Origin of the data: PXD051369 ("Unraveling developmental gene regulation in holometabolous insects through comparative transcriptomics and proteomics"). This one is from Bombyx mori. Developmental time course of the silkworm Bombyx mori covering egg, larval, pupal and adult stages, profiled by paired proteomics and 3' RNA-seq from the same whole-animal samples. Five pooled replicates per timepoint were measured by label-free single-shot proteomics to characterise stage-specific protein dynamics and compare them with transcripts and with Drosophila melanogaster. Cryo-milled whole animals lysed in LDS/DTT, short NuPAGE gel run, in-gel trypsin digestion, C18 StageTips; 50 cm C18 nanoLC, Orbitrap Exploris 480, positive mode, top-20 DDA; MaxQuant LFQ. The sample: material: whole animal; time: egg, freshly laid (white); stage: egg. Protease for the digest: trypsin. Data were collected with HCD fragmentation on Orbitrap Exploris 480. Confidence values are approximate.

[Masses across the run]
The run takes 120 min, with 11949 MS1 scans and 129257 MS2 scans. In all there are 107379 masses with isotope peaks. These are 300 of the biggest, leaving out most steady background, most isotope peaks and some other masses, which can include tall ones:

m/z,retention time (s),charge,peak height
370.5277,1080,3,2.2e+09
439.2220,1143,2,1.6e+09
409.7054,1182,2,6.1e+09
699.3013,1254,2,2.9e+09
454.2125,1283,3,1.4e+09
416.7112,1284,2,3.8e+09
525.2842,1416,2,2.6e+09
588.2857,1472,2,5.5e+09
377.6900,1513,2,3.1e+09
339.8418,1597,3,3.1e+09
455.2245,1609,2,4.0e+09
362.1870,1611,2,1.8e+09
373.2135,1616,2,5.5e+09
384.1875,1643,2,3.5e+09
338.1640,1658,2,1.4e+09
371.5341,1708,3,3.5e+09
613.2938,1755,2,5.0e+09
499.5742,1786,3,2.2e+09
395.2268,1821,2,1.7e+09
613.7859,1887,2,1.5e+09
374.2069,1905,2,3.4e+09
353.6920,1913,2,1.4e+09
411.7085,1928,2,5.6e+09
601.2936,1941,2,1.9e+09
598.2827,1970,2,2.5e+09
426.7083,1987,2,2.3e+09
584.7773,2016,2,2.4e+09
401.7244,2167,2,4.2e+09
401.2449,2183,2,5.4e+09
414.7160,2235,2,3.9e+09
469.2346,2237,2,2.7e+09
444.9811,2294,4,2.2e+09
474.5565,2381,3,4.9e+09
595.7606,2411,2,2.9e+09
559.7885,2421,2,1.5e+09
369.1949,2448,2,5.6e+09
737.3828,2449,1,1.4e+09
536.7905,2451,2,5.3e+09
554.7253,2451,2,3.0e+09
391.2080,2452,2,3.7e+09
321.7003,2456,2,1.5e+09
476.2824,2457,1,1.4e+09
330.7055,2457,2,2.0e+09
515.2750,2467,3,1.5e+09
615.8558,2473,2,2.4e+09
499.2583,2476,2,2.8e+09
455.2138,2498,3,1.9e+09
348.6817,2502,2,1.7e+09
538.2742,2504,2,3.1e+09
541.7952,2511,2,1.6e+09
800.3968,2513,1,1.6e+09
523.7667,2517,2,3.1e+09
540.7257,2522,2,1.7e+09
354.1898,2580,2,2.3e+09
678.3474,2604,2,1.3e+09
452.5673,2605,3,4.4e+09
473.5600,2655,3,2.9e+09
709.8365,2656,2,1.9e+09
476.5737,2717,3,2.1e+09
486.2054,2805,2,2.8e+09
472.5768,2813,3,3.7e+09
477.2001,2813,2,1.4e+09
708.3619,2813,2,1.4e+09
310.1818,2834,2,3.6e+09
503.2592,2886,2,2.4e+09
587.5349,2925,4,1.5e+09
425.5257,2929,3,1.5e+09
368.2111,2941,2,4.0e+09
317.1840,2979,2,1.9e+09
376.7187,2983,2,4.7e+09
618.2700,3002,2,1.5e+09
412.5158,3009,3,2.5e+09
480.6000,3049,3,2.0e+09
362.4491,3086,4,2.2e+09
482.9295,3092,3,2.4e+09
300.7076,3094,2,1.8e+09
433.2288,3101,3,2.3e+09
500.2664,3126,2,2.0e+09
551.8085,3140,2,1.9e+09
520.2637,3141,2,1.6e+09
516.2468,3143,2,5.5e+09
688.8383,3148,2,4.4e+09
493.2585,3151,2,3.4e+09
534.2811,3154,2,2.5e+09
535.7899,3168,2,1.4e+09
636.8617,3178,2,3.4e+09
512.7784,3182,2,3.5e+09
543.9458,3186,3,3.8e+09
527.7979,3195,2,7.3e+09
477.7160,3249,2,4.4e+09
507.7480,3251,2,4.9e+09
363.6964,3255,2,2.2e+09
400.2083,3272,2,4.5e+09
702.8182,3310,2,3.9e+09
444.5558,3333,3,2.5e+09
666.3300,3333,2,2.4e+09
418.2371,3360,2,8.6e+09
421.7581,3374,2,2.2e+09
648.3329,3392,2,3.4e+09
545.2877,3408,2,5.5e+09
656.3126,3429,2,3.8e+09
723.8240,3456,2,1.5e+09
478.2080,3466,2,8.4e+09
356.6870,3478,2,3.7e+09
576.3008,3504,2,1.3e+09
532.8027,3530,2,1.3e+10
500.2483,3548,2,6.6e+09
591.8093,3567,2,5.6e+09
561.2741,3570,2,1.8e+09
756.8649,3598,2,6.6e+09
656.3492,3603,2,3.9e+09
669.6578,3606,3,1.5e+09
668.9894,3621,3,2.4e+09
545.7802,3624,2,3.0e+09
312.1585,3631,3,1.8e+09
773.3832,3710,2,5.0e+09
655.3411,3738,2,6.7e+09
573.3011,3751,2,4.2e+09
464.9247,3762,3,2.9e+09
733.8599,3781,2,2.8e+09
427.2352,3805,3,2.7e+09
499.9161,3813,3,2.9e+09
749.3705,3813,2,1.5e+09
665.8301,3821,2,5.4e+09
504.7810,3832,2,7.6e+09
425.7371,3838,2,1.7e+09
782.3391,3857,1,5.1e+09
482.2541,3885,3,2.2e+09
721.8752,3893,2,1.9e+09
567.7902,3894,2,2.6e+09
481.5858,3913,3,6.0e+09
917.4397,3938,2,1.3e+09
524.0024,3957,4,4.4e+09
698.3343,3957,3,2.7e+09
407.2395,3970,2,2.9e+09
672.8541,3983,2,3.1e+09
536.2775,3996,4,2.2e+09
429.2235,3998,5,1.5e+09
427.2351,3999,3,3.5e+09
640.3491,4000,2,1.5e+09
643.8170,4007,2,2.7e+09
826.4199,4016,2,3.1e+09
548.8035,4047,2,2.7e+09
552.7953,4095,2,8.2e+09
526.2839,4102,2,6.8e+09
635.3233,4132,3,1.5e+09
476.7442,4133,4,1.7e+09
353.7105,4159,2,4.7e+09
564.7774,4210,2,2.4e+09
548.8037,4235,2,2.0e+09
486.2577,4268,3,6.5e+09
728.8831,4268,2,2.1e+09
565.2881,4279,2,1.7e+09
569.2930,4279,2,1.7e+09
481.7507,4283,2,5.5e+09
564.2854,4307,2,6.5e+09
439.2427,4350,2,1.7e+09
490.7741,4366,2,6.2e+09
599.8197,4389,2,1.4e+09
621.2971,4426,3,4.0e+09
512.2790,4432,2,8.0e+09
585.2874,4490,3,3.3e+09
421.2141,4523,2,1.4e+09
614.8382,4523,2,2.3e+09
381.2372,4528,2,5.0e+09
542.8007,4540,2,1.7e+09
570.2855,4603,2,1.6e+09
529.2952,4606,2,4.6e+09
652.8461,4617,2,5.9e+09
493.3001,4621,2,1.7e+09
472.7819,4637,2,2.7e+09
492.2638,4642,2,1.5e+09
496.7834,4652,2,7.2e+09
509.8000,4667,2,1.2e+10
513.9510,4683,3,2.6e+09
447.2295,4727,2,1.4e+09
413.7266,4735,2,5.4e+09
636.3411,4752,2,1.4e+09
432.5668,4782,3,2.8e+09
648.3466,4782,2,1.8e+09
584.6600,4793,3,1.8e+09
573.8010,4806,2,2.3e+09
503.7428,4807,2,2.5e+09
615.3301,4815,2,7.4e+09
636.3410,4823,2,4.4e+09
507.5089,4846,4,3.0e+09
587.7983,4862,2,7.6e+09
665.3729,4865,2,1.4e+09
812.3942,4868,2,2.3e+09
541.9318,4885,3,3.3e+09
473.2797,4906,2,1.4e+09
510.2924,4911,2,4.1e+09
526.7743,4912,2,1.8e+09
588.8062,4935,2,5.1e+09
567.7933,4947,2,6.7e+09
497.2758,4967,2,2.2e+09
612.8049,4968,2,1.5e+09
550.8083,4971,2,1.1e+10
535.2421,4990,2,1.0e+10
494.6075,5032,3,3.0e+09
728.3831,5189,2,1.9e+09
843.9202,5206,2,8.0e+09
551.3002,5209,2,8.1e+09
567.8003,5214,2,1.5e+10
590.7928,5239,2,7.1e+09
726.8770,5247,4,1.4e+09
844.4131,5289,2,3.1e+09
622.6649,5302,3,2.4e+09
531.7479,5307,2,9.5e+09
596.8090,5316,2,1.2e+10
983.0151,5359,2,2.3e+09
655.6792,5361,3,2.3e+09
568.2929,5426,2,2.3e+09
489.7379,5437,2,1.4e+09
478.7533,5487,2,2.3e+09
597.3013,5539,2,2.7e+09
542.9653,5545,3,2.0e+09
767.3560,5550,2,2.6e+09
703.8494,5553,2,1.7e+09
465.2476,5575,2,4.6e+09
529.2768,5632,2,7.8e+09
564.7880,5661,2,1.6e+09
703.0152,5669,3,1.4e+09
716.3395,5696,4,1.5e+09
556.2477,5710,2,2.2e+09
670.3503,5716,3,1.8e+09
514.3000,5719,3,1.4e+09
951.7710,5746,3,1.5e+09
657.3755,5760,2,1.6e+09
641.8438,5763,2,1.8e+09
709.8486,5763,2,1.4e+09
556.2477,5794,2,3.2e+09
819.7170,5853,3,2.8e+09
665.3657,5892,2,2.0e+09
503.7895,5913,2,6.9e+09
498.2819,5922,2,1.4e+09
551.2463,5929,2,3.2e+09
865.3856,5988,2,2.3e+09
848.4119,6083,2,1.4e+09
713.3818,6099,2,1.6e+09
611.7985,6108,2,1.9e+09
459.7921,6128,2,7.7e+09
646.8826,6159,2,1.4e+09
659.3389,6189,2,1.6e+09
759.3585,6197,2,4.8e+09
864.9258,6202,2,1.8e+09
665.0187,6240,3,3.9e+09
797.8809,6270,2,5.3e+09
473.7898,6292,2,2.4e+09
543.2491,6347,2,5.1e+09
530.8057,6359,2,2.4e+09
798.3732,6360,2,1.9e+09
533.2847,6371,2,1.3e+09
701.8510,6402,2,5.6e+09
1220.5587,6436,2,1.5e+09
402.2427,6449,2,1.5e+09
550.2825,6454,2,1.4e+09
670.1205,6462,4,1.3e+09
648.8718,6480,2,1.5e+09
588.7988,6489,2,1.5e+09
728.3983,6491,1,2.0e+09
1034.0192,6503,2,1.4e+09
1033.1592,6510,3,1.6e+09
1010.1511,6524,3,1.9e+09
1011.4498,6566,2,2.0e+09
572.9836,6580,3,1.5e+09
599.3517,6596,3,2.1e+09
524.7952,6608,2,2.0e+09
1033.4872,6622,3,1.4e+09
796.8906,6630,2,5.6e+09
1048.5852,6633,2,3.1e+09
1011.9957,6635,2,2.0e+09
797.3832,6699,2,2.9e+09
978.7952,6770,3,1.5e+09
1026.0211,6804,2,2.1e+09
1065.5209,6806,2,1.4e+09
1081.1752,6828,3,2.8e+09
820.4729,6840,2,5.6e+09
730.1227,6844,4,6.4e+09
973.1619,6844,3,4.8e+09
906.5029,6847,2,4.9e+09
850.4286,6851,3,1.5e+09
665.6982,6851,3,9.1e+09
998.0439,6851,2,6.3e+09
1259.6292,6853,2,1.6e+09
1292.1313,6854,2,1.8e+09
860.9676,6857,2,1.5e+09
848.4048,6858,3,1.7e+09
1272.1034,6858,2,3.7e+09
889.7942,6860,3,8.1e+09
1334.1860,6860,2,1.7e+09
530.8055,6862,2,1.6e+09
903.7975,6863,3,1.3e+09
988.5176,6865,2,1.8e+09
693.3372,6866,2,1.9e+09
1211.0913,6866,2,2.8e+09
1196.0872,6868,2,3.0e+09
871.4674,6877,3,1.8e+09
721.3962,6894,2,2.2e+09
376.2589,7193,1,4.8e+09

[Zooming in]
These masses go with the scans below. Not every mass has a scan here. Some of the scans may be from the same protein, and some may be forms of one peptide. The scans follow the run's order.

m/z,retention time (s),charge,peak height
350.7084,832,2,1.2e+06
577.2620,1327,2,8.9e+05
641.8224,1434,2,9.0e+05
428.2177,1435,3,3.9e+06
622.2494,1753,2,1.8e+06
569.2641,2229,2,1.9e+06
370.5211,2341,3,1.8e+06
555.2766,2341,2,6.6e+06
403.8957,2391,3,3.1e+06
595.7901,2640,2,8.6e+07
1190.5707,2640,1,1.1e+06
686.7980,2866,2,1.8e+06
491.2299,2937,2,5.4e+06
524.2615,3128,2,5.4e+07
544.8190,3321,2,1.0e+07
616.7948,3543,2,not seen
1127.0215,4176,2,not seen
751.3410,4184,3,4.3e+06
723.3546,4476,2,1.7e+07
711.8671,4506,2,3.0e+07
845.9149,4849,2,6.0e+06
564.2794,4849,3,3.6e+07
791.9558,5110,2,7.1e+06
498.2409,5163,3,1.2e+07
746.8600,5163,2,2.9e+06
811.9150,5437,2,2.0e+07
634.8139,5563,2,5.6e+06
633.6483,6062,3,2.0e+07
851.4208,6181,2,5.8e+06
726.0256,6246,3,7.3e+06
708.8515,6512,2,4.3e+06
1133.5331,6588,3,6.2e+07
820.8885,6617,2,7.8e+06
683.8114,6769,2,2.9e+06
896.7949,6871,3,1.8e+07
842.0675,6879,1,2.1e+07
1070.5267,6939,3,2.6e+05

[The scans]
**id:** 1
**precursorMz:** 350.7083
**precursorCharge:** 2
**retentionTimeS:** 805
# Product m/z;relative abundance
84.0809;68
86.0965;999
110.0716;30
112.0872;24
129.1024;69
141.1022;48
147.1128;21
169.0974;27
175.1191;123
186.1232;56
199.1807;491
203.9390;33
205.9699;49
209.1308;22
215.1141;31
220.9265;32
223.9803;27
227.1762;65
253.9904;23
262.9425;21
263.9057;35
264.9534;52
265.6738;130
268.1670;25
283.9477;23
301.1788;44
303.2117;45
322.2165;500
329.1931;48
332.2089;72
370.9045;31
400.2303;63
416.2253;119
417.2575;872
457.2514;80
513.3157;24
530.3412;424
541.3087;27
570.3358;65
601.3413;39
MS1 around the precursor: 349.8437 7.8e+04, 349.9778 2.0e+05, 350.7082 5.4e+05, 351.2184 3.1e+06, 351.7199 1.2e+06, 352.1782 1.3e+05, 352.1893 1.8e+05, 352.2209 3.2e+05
Peptide call: no peptide assigned

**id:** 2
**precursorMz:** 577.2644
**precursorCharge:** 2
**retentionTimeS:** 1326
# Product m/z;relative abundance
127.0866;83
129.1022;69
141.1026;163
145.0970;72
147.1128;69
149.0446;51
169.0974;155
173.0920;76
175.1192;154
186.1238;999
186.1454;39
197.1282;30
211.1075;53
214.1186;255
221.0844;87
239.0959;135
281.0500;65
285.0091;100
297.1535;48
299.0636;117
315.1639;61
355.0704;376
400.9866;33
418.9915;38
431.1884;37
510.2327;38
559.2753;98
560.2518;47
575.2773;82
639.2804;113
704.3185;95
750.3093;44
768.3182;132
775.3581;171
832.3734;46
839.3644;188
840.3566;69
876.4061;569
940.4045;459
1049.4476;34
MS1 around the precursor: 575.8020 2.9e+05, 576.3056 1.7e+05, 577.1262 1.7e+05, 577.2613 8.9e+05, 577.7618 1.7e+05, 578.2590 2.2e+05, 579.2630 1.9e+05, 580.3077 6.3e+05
Peptide call: NVTAEEM(+15.99)TSR
Probability: 99%
What each peak is: internal TA-CO (145.0970); internal TA (173.0920); y1 (175.1192); a2 (186.1238); b2 (214.1186); b3-H2O (297.1535); b3 (315.1639); y4 (510.2327); y5-CH4SO (575.2773); y5 (639.2804); y6-CH4SO (704.3185); y6-H2O (750.3093); y6 (768.3182); y7-CH4SO (775.3581); y7 (839.3644); y8-CH4SO (876.4061); y8 (940.4045)

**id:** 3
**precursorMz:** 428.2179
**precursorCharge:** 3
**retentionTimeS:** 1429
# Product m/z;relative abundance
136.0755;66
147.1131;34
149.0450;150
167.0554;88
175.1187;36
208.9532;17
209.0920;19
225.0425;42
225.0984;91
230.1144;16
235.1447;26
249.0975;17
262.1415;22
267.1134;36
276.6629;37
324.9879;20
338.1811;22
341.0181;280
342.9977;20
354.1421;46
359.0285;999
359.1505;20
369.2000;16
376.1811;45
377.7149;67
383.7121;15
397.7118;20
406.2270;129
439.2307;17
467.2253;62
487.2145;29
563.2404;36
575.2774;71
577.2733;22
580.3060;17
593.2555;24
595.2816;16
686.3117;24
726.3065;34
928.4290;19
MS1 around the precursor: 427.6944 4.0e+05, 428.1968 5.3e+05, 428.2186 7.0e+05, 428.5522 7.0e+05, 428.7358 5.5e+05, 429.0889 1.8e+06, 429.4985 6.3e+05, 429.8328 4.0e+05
Peptide call: ISHELQAQNDK
Probability: 90%
What each peak is: y1 (147.1131); y2 (262.1415); b3 (338.1811); y3-NH3 (359.1505); y3 (376.1811); a4 (439.2307); b4 (467.2253); y4-NH3 (487.2145); y5 (575.2774); b5 (580.3060); y6-NH3 (686.3117); y8-NH3 (928.4290)

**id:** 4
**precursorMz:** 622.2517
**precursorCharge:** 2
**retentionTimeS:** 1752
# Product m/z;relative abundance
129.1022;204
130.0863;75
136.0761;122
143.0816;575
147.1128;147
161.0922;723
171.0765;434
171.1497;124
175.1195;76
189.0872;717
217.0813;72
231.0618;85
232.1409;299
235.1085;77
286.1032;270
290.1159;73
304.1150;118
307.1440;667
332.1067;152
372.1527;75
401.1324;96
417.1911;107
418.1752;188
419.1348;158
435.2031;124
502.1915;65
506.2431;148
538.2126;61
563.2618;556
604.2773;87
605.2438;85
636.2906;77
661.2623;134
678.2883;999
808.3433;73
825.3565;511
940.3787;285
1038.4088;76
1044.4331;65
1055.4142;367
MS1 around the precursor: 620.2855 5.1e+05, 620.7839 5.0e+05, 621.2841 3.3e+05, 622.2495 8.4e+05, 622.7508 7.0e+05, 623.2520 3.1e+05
Peptide call: STDDFN(+0.98)GAQC(+57.02)K
Probability: 99%
What each peak is: y1-H2O (129.1022); y1-NH3 (130.0863); y1 (147.1128); a2 (161.0922); b2-H2O (171.0765); b2 (189.0872); internal TD (217.0813); internal DD (231.0618); b3-H2O (286.1032); y2-NH3 (290.1159); b3 (304.1150); y2 (307.1440); internal TDD (332.1067); internal N(+0.98)GAQ (372.1527); b4-H2O (401.1324); y3-H2O (417.1911); y3-NH3 (418.1752); y3 (435.2031); y4 (506.2431); y5 (563.2618); y6-NH3 (661.2623); y6 (678.2883); y7 (825.3565); y8 (940.3787); y9 (1055.4142)

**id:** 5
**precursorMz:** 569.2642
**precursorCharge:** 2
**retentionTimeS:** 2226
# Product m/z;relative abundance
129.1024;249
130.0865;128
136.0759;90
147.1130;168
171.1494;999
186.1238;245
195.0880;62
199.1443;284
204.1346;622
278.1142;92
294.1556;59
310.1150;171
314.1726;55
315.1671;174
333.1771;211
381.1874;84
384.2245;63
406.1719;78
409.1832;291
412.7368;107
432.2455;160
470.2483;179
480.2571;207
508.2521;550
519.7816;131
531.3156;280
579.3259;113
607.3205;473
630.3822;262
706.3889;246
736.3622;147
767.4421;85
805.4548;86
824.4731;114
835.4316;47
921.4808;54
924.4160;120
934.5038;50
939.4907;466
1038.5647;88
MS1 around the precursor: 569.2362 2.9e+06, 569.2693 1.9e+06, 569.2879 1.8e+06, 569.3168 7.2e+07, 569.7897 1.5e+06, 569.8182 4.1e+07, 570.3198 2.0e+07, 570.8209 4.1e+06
Peptide call: NVTAEEMTSR
Probability: 60%
Could also be: GRKGGNC(+57.02)NM(+15.99)K, 5%; anything else, 35%
What each peak is, assuming the first: a2 (186.1238); b3 (315.1671); y8 (924.4160)
Probably co-isolated: VVDGHVVVEGK (2+), giving y1 (147.1130); b2 (199.1443); y2 (204.1346); b3 (314.1726); y3 (333.1771); y4 (432.2455); b5 (508.2521); y5 (531.3156); b6 (607.3205); y6 (630.3822); b7 (706.3889); y7 (767.4421); b8 (805.4548); b9 (934.5038); y9 (939.4907); y10 (1038.5647)

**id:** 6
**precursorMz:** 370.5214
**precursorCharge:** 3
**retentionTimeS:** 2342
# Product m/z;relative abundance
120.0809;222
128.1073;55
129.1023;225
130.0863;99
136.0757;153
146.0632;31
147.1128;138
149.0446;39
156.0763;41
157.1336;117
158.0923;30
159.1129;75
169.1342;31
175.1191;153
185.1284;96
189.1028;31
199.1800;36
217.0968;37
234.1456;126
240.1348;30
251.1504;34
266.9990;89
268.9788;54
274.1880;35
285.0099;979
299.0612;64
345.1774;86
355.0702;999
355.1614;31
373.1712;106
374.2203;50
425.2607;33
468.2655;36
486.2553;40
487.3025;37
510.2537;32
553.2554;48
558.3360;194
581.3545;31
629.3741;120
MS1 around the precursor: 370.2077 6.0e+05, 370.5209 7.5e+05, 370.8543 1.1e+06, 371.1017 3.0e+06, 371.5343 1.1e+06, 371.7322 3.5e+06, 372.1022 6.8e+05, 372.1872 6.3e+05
Peptide call: KEDLNFESK
Probability: 99%
What each peak is: F immonium (120.0809); y1-H2O (129.1023); y1-NH3 (130.0863); y1 (147.1128); y2 (234.1456); b2-H2O (240.1348); a3 (345.1774); b3-H2O (355.1614); b3 (373.1712); b4 (486.2553); y4 (510.2537)

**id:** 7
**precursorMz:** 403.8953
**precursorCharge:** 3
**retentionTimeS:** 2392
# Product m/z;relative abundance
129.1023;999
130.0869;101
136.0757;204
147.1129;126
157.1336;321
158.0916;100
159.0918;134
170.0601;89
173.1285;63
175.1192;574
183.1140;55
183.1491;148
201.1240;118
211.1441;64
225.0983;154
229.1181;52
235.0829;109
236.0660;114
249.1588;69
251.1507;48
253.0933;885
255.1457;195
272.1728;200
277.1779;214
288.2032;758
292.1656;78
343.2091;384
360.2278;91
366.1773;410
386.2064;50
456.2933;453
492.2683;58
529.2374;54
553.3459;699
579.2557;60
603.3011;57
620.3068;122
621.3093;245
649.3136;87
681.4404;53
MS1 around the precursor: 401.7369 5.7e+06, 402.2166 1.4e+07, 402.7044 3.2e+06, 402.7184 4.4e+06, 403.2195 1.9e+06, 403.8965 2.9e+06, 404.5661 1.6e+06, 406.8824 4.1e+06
Peptide call: DHIYKPLAPR
Probability: 99%
What each peak is: Y immonium (136.0757); y1-NH3 (158.0916); y1 (175.1192); internal PL-CO (183.1491); internal PL (211.1441); a2 (225.0983); b2-H2O (235.0829); internal HI (251.1507); b2 (253.0933); y2-NH3 (255.1457); y2 (272.1728); y5²⁺ (277.1779); internal YK (292.1656); y3 (343.2091); b3 (366.1773); y4 (456.2933); b4 (529.2374); y5 (553.3459); y6 (681.4404)

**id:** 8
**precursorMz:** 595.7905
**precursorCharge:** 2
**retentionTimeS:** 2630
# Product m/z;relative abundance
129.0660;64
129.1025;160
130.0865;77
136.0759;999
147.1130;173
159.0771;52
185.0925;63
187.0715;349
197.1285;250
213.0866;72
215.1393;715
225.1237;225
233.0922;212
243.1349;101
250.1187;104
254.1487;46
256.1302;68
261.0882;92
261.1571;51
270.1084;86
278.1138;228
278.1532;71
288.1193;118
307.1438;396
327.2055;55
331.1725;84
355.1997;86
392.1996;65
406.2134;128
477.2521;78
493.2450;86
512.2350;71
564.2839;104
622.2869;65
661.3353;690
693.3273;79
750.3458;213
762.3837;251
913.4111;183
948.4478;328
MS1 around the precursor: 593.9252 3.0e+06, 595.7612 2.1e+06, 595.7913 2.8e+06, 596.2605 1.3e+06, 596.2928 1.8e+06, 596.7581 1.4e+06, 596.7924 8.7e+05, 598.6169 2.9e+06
Peptide call: ELGETPSAVC(+57.02)K
Probability: 99%
What each peak is: y1-H2O (129.1025); y1-NH3 (130.0865); y1 (147.1130); internal SA (159.0771); internal PS (185.0925); internal GE (187.0715); a2 (215.1393); b2-H2O (225.1237); b2 (243.1349); internal PSA (256.1302); internal GET-H2O (270.1084); internal GET (288.1193); y2 (307.1438); y6²⁺ (331.1725); internal PSAV (355.1997); y3 (406.2134); y4 (477.2521); b5-H2O (512.2350); y5 (564.2839); y6 (661.3353); y7 (762.3837); y9 (948.4478)
Probably co-isolated: YNYGAETNMK (2+), giving b2 (278.1138); y2 (278.1532); y3 (392.1996); y4 (493.2450); y5 (622.2869); y6 (693.3273); y7 (750.3458); y8 (913.4111)

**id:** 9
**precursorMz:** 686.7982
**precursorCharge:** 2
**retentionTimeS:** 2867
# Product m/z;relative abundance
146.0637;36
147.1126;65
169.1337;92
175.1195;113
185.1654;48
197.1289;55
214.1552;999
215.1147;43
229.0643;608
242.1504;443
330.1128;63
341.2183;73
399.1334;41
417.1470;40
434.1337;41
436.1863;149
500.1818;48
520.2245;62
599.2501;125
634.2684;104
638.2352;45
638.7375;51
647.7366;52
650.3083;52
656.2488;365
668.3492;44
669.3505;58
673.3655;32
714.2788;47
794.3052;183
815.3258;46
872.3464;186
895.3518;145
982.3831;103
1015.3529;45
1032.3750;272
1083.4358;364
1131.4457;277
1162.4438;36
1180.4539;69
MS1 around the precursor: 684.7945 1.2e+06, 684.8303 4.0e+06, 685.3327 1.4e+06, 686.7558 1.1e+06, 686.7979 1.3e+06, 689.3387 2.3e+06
Peptide call: GALVC(+57.02)GTDYC(+57.02)EK
Probability: 99%
What each peak is: y1 (147.1126); a3 (214.1552); b3 (242.1504); b4 (341.2183); internal C(+57.02)GTD (434.1337); y3 (436.1863); y4 (599.2501); y5 (714.2788); y6 (815.3258); y7 (872.3464); y8-NH3 (1015.3529); y8 (1032.3750); y9 (1131.4457)

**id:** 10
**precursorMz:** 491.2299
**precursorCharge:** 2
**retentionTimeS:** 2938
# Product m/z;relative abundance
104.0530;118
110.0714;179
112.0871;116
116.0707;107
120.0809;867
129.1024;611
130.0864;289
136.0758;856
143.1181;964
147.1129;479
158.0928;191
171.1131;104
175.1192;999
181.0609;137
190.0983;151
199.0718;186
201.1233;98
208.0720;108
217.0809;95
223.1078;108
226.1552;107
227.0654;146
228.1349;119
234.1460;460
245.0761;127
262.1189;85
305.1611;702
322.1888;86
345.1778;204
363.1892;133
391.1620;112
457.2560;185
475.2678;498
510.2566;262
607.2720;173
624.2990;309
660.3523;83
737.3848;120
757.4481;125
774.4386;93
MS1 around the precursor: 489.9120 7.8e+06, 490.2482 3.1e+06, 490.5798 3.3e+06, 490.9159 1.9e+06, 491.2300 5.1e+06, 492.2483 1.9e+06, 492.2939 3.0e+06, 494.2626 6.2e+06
Against scan 6, this peptide measures about 128.10 Da lighter. Recurring here: scan 6's y1, y2 and y4. Moved by the same mass: scan 6's b3 to 245.0761 (b2 here).
Peptide call: EDLNFESK
Probability: 99%
What each peak is: F immonium (120.0809); y1-H2O (129.1024); y1-NH3 (130.0864); y1 (147.1129); a2 (217.0809); b2-H2O (227.0654); y2 (234.1460); b2 (245.0761); y3-H2O (345.1778); y3 (363.1892); internal NFE (391.1620); y4 (510.2566); y5-NH3 (607.2720); y5 (624.2990); y6 (737.3848)

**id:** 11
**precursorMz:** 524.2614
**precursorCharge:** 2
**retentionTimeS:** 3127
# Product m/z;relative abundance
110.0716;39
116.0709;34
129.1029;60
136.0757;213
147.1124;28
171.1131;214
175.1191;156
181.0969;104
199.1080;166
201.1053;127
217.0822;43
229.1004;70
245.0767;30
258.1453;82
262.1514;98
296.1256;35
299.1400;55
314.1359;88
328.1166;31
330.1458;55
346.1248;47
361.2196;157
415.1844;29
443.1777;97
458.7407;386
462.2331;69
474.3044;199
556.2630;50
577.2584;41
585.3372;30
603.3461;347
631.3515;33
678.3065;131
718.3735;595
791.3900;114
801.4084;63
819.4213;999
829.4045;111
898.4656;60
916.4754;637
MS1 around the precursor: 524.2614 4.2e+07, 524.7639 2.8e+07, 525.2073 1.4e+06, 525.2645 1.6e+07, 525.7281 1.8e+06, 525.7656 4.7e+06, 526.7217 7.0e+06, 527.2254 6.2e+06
Peptide call: MPTDEIVSR
Probability: 99%
What each peak is: internal PT-CO (171.1131); y1 (175.1191); internal PT-H2O (181.0969); internal PT (199.1080); a2 (201.1053); internal TD (217.0822); b2 (229.1004); internal DE (245.0767); y2 (262.1514); internal PTD-H2O (296.1256); internal PTD (314.1359); internal TDE-H2O (328.1166); b3 (330.1458); internal TDE (346.1248); y3 (361.2196); internal PTDE (443.1777); y8²⁺ (458.7407); y4 (474.3044); internal PTDEI (556.2630); y5-H2O (585.3372); y5 (603.3461); y6 (718.3735); y7-H2O (801.4084); y7 (819.4213); y8-H2O (898.4656); y8 (916.4754)

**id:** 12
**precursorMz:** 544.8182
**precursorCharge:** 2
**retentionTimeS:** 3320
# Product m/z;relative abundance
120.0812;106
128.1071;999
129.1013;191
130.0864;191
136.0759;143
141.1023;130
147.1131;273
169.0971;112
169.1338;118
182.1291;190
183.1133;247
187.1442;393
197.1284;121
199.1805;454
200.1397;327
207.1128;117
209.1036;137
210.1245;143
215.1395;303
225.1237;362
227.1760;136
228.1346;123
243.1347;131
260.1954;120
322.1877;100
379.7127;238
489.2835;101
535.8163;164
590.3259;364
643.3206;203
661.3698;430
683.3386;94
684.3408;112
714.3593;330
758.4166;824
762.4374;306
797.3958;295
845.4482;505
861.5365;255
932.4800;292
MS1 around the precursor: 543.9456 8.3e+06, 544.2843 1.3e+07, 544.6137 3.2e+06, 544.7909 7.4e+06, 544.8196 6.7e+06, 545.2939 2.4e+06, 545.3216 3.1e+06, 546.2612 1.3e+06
Peptide call: QVVTNSSLLK
Probability: 90%
What each peak is: y1-H2O (129.1013); y1-NH3 (130.0864); y1 (147.1131); a2 (200.1397); b2-H2O (210.1245); b2 (228.1346); y2 (260.1954); y6-H2O²⁺ (322.1877); precursor-H2O²⁺ (535.8163); y7 (762.4374)

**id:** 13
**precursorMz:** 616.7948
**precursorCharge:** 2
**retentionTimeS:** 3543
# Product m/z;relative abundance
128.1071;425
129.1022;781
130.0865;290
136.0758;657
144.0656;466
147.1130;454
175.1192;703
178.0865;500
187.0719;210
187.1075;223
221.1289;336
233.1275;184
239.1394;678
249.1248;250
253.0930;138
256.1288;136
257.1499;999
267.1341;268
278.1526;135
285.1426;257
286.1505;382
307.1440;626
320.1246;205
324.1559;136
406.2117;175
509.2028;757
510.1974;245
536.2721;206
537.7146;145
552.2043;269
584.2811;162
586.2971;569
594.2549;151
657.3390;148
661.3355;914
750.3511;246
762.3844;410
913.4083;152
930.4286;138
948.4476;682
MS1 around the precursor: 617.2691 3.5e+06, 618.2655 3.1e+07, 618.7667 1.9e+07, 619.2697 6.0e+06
Peptide call: (+42.01)-ELGETPSAVC(+57.02)K
Probability: 25%
Could also be: anything else, 75%
What each peak is: y1-H2O (129.1022); y1-NH3 (130.0865); a1 (144.0656); y1 (147.1130); internal PSA (256.1288); a2 (257.1499); b2-H2O (267.1341); b2 (285.1426); y2 (307.1440); b3-H2O (324.1559); y3 (406.2117); y6 (661.3355); y7 (762.3844); y9-H2O (930.4286); y9 (948.4476)

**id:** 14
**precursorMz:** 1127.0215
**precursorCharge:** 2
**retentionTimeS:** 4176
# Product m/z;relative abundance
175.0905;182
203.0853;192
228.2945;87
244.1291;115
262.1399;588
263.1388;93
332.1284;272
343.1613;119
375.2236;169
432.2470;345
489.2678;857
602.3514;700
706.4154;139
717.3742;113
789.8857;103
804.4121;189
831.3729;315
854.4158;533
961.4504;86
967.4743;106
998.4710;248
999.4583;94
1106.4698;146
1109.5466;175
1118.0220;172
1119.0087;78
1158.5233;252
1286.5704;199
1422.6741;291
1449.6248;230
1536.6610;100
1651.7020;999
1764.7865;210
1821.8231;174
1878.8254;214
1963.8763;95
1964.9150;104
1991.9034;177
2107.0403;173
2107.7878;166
Peptide call: AMEVDERPTEQYSDIGGLDK
Probability: 99%
What each peak is: a2 (175.0905); b2 (203.0853); y2-H2O (244.1291); y2 (262.1399); b3 (332.1284); internal DIGG (343.1613); y3 (375.2236); y4 (432.2470); y5 (489.2678); y6 (602.3514); y7 (717.3742); y14²⁺ (789.8857); y8 (804.4121); b7 (831.3729); y15²⁺ (854.4158); y17²⁺ (961.4504); y9 (967.4743); precursor-H2O²⁺ (1118.0220); b10 (1158.5233); b11 (1286.5704); y13 (1422.6741); b12 (1449.6248); b13 (1536.6610); b14 (1651.7020); b15 (1764.7865); b16 (1821.8231); b17 (1878.8254); b18 (1991.9034)

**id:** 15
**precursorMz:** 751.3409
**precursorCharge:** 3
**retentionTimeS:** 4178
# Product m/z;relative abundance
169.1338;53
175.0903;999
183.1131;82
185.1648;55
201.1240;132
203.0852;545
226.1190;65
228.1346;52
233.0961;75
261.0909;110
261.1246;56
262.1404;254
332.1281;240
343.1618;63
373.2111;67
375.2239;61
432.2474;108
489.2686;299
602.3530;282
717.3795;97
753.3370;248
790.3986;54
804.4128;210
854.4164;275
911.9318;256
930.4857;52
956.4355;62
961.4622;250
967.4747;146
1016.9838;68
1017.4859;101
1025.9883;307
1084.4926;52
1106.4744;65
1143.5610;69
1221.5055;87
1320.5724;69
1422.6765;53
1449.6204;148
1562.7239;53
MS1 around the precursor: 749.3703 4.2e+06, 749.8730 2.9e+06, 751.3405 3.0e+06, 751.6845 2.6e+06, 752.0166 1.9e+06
Peptide call: none found

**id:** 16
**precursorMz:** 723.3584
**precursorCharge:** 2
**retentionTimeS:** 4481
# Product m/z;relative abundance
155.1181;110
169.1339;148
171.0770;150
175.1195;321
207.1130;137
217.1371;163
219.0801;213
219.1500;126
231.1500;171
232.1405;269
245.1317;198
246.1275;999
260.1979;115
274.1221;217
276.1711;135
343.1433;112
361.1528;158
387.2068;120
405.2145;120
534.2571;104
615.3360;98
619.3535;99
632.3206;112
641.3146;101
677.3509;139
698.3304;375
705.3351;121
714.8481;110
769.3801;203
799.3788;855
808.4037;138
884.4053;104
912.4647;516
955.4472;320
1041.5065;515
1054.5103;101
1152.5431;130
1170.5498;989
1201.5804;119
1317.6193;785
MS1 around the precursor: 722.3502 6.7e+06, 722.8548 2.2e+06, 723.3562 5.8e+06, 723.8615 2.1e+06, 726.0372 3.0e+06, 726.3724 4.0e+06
Peptide call: KFEEITGTFSMR
Probability: 99%
What each peak is: y1 (175.1195); internal SM (219.0801); b2 (276.1711); b3-H2O (387.2068); b3 (405.2145); b4 (534.2571); y5 (641.3146); y6 (698.3304); precursor-NH3²⁺ (714.8481); y7 (799.3788); y8 (912.4647); y9 (1041.5065); y10-H2O (1152.5431); y10 (1170.5498); y11 (1317.6193)

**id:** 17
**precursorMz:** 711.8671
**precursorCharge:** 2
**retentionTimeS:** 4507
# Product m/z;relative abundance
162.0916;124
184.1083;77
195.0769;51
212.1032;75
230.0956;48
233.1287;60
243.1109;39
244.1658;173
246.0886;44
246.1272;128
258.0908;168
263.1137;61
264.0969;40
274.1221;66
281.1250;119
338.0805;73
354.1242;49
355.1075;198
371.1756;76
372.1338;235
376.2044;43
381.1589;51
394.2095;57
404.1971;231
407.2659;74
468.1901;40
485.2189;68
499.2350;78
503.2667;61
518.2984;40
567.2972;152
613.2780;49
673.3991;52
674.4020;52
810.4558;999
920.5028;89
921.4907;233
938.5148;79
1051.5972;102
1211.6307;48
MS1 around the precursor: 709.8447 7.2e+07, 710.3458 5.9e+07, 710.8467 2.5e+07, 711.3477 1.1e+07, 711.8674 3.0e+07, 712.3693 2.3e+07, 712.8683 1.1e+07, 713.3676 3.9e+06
Peptide call: NPC(+57.02)IQPPLVC(+57.02)PK
Probability: 99%
What each peak is: a2 (184.1083); b2-NH3 (195.0769); b2 (212.1032); internal PC(+57.02)-CO (230.0956); y2 (244.1658); internal C(+57.02)I-CO (246.1272); internal PC(+57.02) (258.0908); internal C(+57.02)I (274.1221); b3-H2O (354.1242); b3-NH3 (355.1075); internal PC(+57.02)I (371.1756); b3 (372.1338); y3 (404.1971); internal PPLV (407.2659); b4-NH3 (468.1901); b4 (485.2189); internal PC(+57.02)IQ (499.2350); y4 (503.2667); internal PPLVC(+57.02) (567.2972); b5 (613.2780); y7 (810.4558); y8-NH3 (921.4907); y8 (938.5148); y9 (1051.5972); y10 (1211.6307)

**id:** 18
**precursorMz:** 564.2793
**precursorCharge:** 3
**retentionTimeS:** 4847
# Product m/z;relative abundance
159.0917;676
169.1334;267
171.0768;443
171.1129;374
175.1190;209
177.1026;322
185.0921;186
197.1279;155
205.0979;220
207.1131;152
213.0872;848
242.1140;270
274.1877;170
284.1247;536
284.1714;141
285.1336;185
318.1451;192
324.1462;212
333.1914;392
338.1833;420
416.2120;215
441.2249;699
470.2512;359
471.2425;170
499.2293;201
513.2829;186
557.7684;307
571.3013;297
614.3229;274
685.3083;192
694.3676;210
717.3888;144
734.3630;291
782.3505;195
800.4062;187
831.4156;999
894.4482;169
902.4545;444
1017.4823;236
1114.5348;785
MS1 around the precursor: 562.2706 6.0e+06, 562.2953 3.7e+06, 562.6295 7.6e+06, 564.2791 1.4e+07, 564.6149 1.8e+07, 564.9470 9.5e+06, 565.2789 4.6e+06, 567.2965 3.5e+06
Peptide call: LGFSTAPDAPYTHWK
Probability: 99%
What each peak is: W immonium (159.0917); b2 (171.1129); internal GF-CO (177.1026); internal PD-CO (185.0921); internal GF (205.0979); internal PD (213.0872); internal APD (284.1247); internal HW (324.1462); y2 (333.1914); y6²⁺ (416.2120); y3 (470.2512); internal PYTH (499.2293); y9²⁺ (557.7684); y4 (571.3013); internal PYTHW (685.3083); y5 (734.3630); y6 (831.4156); y7 (902.4545); y8 (1017.4823); y9 (1114.5348)

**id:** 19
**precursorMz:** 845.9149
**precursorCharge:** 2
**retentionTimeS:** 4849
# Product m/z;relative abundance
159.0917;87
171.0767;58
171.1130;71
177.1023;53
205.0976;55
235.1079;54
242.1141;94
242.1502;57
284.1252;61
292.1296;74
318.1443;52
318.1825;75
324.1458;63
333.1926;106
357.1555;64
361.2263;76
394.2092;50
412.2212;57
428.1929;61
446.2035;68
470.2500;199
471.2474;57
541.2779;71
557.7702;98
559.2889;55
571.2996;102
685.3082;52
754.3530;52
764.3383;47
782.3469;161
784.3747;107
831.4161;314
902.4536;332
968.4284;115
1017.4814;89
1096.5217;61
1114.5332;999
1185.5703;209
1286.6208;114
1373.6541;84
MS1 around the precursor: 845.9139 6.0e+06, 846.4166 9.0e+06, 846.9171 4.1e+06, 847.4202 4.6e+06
The same neutral mass as scan 18, at another charge and at about the same time. Shared peaks include scan 18's y2, y3, y4, y6, y7, y8, y9 and y9²⁺.
Peptide call: LGFSTAPDAPYTHWK
Probability: 99%
What each peak is: W immonium (159.0917); b2 (171.1130); internal GF-CO (177.1023); internal GF (205.0976); internal FS (235.1079); internal APD (284.1252); internal GFS (292.1296); b3 (318.1825); internal HW (324.1458); y2 (333.1926); y3 (470.2500); y9²⁺ (557.7702); b6-H2O (559.2889); y4 (571.2996); internal PYTHW (685.3082); y6 (831.4161); y7 (902.4536); y8 (1017.4814); y9-H2O (1096.5217); y9 (1114.5332); y10 (1185.5703); y11 (1286.6208); y12 (1373.6541)

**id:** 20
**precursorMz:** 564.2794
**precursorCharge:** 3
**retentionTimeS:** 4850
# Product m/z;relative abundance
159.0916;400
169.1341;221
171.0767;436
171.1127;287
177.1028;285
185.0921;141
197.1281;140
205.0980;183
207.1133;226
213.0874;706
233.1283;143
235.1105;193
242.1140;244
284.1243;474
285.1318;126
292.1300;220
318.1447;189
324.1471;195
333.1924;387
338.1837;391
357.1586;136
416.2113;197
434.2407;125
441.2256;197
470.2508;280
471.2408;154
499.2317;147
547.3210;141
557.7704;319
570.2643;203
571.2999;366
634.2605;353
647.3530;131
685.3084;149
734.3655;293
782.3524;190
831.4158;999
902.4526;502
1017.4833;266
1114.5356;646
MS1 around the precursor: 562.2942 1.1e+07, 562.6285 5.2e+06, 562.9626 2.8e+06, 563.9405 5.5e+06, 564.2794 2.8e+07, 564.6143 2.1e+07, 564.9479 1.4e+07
The same precursor as scan 18 and at about the same time. Shared peaks include scan 18's y4, y5, y6, y6²⁺, y7, y8, y9 and y9²⁺.
Peptide call: LGFSTAPDAPYTHWK
Probability: 99%
What each peak is: W immonium (159.0916); b2 (171.1127); internal GF-CO (177.1028); internal PD-CO (185.0921); internal GF (205.0980); internal PD (213.0874); internal APD (284.1243); internal GFS (292.1300); internal HW (324.1471); y2 (333.1924); y6²⁺ (416.2113); y3 (470.2508); internal PYTH (499.2317); y9²⁺ (557.7704); y4 (571.2999); internal PYTHW (685.3084); y5 (734.3655); y6 (831.4158); y7 (902.4526); y8 (1017.4833); y9 (1114.5356)

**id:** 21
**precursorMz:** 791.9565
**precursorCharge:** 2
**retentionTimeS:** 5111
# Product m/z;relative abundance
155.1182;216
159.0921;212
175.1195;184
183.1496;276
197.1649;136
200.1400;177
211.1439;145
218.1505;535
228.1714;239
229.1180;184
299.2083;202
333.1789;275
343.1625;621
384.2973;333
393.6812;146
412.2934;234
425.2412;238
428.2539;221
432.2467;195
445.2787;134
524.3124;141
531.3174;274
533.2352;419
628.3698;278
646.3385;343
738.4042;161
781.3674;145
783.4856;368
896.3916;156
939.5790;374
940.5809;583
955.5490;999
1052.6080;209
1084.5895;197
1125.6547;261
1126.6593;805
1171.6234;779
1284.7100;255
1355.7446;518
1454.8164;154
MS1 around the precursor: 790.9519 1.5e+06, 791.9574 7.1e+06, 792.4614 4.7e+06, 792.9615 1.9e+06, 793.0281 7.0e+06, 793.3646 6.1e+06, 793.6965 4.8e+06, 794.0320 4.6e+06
Peptide call: KVAISEPLVDVVDAK
Probability: 99%
What each peak is: y2-H2O (200.1400); b2-NH3 (211.1439); y2 (218.1505); b2 (228.1714); b3 (299.2083); y3 (333.1789); a4 (384.2973); b4 (412.2934); internal PLVD (425.2412); y4 (432.2467); internal PLVDV (524.3124); y5 (531.3174); b6 (628.3698); y6 (646.3385); y9 (955.5490); b10 (1052.6080); y10 (1084.5895); y11 (1171.6234); y12 (1284.7100); y13 (1355.7446); y14 (1454.8164)
Probably co-isolated: LDNIWGVGGGIRPVK (2+), giving b2 (229.1180); b3 (343.1625); y8 (783.4856); y10 (939.5790); y11 (1125.6547)

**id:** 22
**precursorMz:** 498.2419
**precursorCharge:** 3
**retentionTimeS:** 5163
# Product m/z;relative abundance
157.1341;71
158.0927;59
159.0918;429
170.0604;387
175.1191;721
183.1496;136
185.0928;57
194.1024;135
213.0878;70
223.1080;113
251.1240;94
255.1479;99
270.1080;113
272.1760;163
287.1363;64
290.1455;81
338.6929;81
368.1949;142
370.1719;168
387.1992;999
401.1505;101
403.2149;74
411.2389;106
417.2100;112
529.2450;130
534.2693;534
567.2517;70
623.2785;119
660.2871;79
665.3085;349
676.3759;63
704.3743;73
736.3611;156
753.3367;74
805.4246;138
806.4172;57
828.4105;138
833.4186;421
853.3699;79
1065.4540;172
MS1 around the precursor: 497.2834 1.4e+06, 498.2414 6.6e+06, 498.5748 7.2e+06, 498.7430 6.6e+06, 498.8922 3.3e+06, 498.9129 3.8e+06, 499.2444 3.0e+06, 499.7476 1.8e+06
Peptide call: WLKPDGMMFPDR
Probability: 99%
What each peak is: y1-NH3 (158.0927); W immonium (159.0918); y1 (175.1191); internal PD-CO (185.0928); y3²⁺ (194.1024); internal PD (213.0878); internal PDG (270.1080); a2 (272.1760); y2 (290.1455); y3-NH3 (370.1719); y3 (387.1992); internal PDGM (401.1505); b3-NH3 (411.2389); y4 (534.2693); y5 (665.3085); b7 (828.4105); y7 (853.3699); y9 (1065.4540)

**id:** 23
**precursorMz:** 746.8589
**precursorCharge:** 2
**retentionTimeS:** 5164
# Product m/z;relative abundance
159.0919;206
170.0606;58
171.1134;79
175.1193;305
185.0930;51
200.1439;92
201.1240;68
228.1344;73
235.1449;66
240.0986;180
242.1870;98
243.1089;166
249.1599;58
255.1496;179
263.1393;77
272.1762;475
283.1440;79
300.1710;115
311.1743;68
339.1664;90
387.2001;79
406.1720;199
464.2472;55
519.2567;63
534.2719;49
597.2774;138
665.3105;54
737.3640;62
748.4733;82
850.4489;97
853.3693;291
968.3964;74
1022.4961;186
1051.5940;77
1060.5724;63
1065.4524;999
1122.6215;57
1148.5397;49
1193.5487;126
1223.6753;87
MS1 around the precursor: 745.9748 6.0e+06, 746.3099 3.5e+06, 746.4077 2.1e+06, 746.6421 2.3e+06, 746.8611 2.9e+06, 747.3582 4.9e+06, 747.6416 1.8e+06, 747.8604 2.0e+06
Same neutral mass as scan 22, in a different charge state and at about the same time. Shared peaks include that scan's y1, y3, y4, y5, y7 and y9.
Peptide call: WLKPDGMMFPDR
Probability: 98%
What each peak is: W immonium (159.0919); y1 (175.1193); internal LK (242.1870); a2 (272.1762); b2 (300.1710); y3 (387.2001); y4 (534.2719); y10²⁺ (597.2774); y5 (665.3105); y7 (853.3693); y8 (968.3964); y9 (1065.4524); y10 (1193.5487)

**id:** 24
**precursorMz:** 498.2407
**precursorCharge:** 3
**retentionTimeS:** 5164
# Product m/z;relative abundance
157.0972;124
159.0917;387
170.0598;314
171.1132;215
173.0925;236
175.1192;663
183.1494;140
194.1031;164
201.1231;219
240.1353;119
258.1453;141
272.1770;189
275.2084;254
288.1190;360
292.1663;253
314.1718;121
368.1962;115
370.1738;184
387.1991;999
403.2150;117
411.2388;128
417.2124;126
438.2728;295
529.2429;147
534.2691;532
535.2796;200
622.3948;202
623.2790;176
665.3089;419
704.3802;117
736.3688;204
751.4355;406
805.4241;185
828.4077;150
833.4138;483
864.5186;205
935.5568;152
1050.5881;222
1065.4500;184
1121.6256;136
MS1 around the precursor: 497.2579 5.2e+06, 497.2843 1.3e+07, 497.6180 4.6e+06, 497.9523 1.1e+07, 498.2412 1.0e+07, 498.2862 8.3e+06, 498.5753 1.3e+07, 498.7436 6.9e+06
Same neutral mass as scan 23, at another charge and at about the same time. The peaks in common include that scan's y1, y3, y4, y5 and y9.
Peptide call: WLKPDGMMFPDR
Probability: 90%
What each peak is: W immonium (159.0917); y1 (175.1192); y3²⁺ (194.1031); a2 (272.1770); y3-NH3 (370.1738); y3 (387.1991); b3-NH3 (411.2388); y4 (534.2691); y5 (665.3089); b7 (828.4077); y9 (1065.4500)
Probably co-isolated: LGVTADAIEAIYKK (3+), giving b2 (171.1132); y2 (275.2084); y3 (438.2728); y5 (622.3948); y6 (751.4355); y7 (864.5186); y8 (935.5568); y9 (1050.5881); y10 (1121.6256)

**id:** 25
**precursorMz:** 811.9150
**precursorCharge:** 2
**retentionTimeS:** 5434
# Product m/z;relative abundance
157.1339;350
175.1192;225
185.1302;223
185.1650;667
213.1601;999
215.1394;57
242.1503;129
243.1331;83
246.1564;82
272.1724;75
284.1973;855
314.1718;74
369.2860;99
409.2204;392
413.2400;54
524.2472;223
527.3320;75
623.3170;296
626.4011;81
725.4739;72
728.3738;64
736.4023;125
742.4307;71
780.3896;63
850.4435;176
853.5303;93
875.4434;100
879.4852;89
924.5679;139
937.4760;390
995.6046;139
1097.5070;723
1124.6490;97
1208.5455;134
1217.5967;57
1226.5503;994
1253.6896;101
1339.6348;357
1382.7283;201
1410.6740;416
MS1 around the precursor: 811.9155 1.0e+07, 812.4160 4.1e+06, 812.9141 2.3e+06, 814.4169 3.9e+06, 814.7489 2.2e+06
Peptide call: VLAIEC(+57.02)SNIVDYAR
Probability: 99%
What each peak is: internal LA-CO (157.1339); y1 (175.1192); internal LA (185.1302); a2 (185.1650); b2 (213.1601); internal IE-CO (215.1394); internal IE (243.1331); y2 (246.1564); b3 (284.1973); internal AIE (314.1718); y3 (409.2204); y4 (524.2472); y5 (623.3170); y6 (736.4023); y7 (850.4435); y8 (937.4760); y9 (1097.5070); y10-H2O (1208.5455); y10 (1226.5503); y11 (1339.6348); y12 (1410.6740)
Probably co-isolated: IQEEEAAQVVAALPR (2+), giving b2 (242.1503); y2 (272.1724); y5 (527.3320); y6 (626.4011); y8 (853.5303); y9 (924.5679); y10 (995.6046); y11 (1124.6490); y12 (1253.6896); y13 (1382.7283)

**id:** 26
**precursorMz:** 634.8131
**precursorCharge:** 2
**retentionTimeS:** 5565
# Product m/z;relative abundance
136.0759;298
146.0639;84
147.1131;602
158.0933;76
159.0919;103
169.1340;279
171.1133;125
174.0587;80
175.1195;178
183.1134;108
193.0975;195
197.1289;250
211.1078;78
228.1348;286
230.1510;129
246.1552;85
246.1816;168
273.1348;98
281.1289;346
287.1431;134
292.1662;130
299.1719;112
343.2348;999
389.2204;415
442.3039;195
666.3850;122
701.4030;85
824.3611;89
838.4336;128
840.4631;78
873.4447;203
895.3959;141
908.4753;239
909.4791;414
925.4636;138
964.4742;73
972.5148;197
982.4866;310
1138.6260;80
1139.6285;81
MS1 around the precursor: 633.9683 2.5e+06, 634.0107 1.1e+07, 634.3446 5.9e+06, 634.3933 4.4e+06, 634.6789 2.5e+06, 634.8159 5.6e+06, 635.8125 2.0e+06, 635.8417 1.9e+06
Peptide call: (+42.01)-MLGSGDSGYIVK
Probability: 99%
What each peak is: Y immonium (136.0759); a1 (146.0639); y1 (147.1131); b1 (174.0587); y2 (246.1816); b2 (287.1431); y6 (666.3850); y8 (838.4336); y9 (925.4636); y10-H2O (964.4742); y10 (982.4866)

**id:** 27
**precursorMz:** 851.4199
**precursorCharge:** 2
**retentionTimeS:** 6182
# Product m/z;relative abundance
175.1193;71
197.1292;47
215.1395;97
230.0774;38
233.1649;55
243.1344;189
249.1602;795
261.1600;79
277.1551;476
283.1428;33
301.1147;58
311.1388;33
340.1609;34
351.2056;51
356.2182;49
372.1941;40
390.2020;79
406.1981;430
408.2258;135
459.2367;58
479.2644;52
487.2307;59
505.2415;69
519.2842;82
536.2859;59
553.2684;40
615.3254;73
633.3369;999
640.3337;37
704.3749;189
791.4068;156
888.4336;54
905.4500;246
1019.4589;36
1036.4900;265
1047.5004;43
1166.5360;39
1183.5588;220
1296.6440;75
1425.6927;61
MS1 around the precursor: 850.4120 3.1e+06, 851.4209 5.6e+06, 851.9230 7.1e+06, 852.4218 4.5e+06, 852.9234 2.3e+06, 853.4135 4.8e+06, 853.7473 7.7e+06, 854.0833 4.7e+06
Peptide call: YIELFMNSAPGAGGFK
Probability: 99%
What each peak is: internal IE-CO (215.1395); internal LF-CO (233.1649); internal IE (243.1344); a2 (249.1602); internal LF (261.1600); b2 (277.1551); internal PGAG (283.1428); internal PGAGG (340.1609); y3 (351.2056); internal IEL (356.2182); internal ELF-H2O (372.1941); internal ELF (390.2020); b3 (406.1981); y4 (408.2258); y5 (479.2644); internal PGAGGF (487.2307); b4 (519.2842); y6 (536.2859); y7 (633.3369); y8 (704.3749); y9 (791.4068); y10 (905.4500); y11-NH3 (1019.4589); y11 (1036.4900); y12 (1183.5588); y13 (1296.6440); y14 (1425.6927)

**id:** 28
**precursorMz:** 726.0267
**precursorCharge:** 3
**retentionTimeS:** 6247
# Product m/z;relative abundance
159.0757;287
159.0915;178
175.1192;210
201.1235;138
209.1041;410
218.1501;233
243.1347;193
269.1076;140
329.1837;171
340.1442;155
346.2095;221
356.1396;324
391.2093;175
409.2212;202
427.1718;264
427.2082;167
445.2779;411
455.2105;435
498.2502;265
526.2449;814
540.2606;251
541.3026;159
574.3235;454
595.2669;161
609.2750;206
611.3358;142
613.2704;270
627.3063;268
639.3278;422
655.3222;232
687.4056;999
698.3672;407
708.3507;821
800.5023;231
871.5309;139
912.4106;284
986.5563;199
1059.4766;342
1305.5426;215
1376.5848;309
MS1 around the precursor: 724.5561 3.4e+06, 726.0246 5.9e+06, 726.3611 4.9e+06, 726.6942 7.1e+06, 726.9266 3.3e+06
Peptide call: SATAVTHEDFMDAILEVQAK
Probability: 99%
What each peak is: b2 (159.0757); y2-NH3 (201.1235); y2 (218.1501); y3-NH3 (329.1837); y3 (346.2095); internal AVTH (409.2212); y4 (445.2779); y5 (574.3235); y6 (687.4056); y8 (871.5309); b9 (912.4106); y9 (986.5563); b10 (1059.4766); b12 (1305.5426); b13 (1376.5848)

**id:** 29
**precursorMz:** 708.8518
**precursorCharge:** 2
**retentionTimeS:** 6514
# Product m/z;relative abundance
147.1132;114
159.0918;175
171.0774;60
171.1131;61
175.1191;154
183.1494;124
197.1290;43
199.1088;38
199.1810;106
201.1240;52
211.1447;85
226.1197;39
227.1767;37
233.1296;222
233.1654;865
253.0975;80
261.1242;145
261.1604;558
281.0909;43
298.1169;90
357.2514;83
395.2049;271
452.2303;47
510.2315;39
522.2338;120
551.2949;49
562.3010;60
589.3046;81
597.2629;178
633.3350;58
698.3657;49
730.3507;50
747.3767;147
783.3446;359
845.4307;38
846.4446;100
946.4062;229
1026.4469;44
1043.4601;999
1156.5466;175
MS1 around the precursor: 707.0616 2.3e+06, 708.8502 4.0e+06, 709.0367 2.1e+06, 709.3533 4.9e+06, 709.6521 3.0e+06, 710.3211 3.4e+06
Peptide call: FILPYWSDYGR
Probability: 99%
What each peak is: W immonium (159.0918); y1 (175.1191); internal LP-CO (183.1494); internal IL-CO (199.1810); internal LP (211.1447); internal IL (227.1767); internal PY-CO (233.1296); a2 (233.1654); internal PY (261.1242); b2 (261.1604); y3 (395.2049); y4 (510.2315); y8²⁺ (522.2338); y5 (597.2629); y6 (783.3446); y7 (946.4062); y8 (1043.4601); y9 (1156.5466)

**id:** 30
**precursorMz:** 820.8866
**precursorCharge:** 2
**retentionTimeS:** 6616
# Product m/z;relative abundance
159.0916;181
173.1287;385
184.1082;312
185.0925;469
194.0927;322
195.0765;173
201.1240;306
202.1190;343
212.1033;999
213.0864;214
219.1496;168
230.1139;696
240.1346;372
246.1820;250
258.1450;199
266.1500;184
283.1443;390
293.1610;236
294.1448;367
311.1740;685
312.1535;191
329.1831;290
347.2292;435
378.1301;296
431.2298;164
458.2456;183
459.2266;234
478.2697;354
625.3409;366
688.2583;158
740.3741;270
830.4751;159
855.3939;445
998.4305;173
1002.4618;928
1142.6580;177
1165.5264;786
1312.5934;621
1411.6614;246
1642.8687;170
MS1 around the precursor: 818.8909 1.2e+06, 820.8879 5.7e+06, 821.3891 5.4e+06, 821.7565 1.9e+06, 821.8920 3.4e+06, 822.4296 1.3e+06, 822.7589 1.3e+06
Peptide call: QTVFYFDDFMTVK
Probability: 99%
What each peak is: internal TV-CO (173.1287); internal TV (201.1240); a2 (202.1190); b2-H2O (212.1033); b2-NH3 (213.0864); b2 (230.1139); y2 (246.1820); b3-H2O (311.1740); b3-NH3 (312.1535); b3 (329.1831); y3 (347.2292); internal FDD (378.1301); b4-H2O (458.2456); b4-NH3 (459.2266); y4 (478.2697); y5 (625.3409); y7 (855.3939); b8-H2O (998.4305); y8 (1002.4618); y9 (1165.5264); y10 (1312.5934); y11 (1411.6614)

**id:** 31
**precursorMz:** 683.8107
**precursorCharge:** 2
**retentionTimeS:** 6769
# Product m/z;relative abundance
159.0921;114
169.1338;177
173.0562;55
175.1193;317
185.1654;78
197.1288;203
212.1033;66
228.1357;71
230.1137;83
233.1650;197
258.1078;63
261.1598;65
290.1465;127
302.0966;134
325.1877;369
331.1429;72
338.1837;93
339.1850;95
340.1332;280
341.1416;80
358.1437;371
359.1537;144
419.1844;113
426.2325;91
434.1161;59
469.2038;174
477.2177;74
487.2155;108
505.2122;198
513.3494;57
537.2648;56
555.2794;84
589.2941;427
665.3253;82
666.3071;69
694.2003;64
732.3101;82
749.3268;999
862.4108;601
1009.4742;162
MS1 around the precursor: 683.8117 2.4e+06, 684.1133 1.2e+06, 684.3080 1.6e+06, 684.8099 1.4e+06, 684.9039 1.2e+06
Peptide call: C(+39.99)TLFIC(+57.02)GIEDR
Probability: 70%
Could also be: anything else, 30%
What each peak is: y1 (175.1193); internal LF-CO (233.1650); internal LF (261.1598); y2 (290.1465); internal IC(+57.02)G (331.1429); b3-H2O (340.1332); b3 (358.1437); y3 (419.1844); a4 (477.2177); b4 (505.2122); y5 (589.2941); y6 (749.3268); y7 (862.4108); y8 (1009.4742)

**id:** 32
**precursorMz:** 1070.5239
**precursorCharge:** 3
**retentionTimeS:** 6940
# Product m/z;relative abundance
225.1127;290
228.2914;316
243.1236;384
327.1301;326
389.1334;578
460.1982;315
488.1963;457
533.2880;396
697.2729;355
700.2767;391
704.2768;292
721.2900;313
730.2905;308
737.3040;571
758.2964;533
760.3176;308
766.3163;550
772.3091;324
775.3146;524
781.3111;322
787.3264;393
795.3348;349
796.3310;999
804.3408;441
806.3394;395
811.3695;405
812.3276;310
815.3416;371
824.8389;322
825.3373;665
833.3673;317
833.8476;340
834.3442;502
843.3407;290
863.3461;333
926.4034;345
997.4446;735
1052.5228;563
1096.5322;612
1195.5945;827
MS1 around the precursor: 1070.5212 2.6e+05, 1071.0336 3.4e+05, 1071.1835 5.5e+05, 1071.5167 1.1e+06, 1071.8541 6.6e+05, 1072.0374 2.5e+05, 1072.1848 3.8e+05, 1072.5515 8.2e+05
Peptide call: unidentified

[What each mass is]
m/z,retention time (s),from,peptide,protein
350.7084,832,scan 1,no label,-
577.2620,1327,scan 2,NVTAEEM(+15.99)TSR,type I protein arginine methyltransferase (A0A8R2ALF4)
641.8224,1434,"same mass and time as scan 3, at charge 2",ISHELQAQNDK,AAA+ ATPase domain-containing protein (A0A8R2AK78)
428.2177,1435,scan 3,ISHELQAQNDK,AAA+ ATPase domain-containing protein (A0A8R2AK78)
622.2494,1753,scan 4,STDDFN(+0.98)GAQC(+57.02)K,AAA+ ATPase domain-containing protein (A0A8R2AK78)
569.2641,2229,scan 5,NVTAEEMTSR (uncertain),"type I protein arginine methyltransferase (A0A8R2ALF4), if the peptide is right"
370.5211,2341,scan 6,KEDLNFESK,type I protein arginine methyltransferase (A0A8R2ALF4)
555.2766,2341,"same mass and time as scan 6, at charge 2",KEDLNFESK,type I protein arginine methyltransferase (A0A8R2ALF4)
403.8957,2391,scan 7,DHIYKPLAPR,O-acyltransferase (A0A8R2R0M0)
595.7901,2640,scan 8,ELGETPSAVC(+57.02)K,CP8 (Q6TUD0)
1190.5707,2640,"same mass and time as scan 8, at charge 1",ELGETPSAVC(+57.02)K,CP8 (Q6TUD0)
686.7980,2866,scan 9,GALVC(+57.02)GTDYC(+57.02)EK,CP8 (Q6TUD0)
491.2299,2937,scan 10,EDLNFESK,type I protein arginine methyltransferase (A0A8R2ALF4)
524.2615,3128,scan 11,MPTDEIVSR,AAA+ ATPase domain-containing protein (A0A8R2AK78)
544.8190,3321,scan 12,QVVTNSSLLK,type I protein arginine methyltransferase (A0A8R2ALF4)
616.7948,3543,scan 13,(+42.01)-ELGETPSAVC(+57.02)K (only a guess),"CP8 (Q6TUD0), if the peptide is right"
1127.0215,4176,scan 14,AMEVDERPTEQYSDIGGLDK,AAA+ ATPase domain-containing protein (A0A8R2AK78)
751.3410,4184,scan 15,no label,-
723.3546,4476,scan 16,KFEEITGTFSMR,type I protein arginine methyltransferase (A0A8R2ALF4)
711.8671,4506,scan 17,NPC(+57.02)IQPPLVC(+57.02)PK,CP8 (Q6TUD0)
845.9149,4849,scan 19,LGFSTAPDAPYTHWK,type I protein arginine methyltransferase (A0A8R2ALF4)
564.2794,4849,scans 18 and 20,LGFSTAPDAPYTHWK,type I protein arginine methyltransferase (A0A8R2ALF4)
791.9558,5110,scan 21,KVAISEPLVDVVDAK,type I protein arginine methyltransferase (A0A8R2ALF4)
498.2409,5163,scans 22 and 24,WLKPDGMMFPDR,type I protein arginine methyltransferase (A0A8R2ALF4)
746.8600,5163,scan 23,WLKPDGMMFPDR,type I protein arginine methyltransferase (A0A8R2ALF4)
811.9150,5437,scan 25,VLAIEC(+57.02)SNIVDYAR,type I protein arginine methyltransferase (A0A8R2ALF4)
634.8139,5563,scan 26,(+42.01)-MLGSGDSGYIVK,RRM domain-containing protein (A0A8R2LUW9)
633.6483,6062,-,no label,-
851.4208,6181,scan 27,YIELFMNSAPGAGGFK,RRM domain-containing protein (A0A8R2LUW9)
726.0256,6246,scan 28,SATAVTHEDFMDAILEVQAK,AAA+ ATPase domain-containing protein (A0A8R2AK78)
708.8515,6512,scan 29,FILPYWSDYGR,O-acyltransferase (A0A8R2R0M0)
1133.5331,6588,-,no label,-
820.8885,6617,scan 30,QTVFYFDDFMTVK,type I protein arginine methyltransferase (A0A8R2ALF4)
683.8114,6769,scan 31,C(+39.99)TLFIC(+57.02)GIEDR (uncertain),"type I protein arginine methyltransferase (A0A8R2ALF4), if the peptide is right"
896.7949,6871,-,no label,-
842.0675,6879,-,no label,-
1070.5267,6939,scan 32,no label,-

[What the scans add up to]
- Scans 2, 6, 10, 12, 16, 18, 19, 20, 21, 22, 23, 24, 25 and 30: 10 peptides of type I protein arginine methyltransferase (A0A8R2ALF4). These scans cover residues 26-35, 99-112, 169-180, 214-238, 247-255 and 284-323 of its 356 residues. Scans 5 and 31 may belong here too.
- Scans 3, 4, 11, 14 and 28: 5 peptides of AAA+ ATPase domain-containing protein (A0A8R2AK78). These scans cover residues 56-64, 82-92, 194-213, 407-417 and 431-450 of its 459 residues.
- Scans 7 and 29: 2 peptides of O-acyltransferase (A0A8R2R0M0). These scans cover residues 253-263 and 340-349 of its 472 residues.
- Scans 8, 9 and 17: 3 peptides of CP8 (692636, Q6TUD0). These scans cover residues 8-31 and 65-75 of its 89 residues. Scan 13 may belong here too.
- Scans 26 and 27: 2 peptides of RRM domain-containing protein (A0A8R2LUW9). These scans cover residues 1-12 and 326-341 of its 350 residues.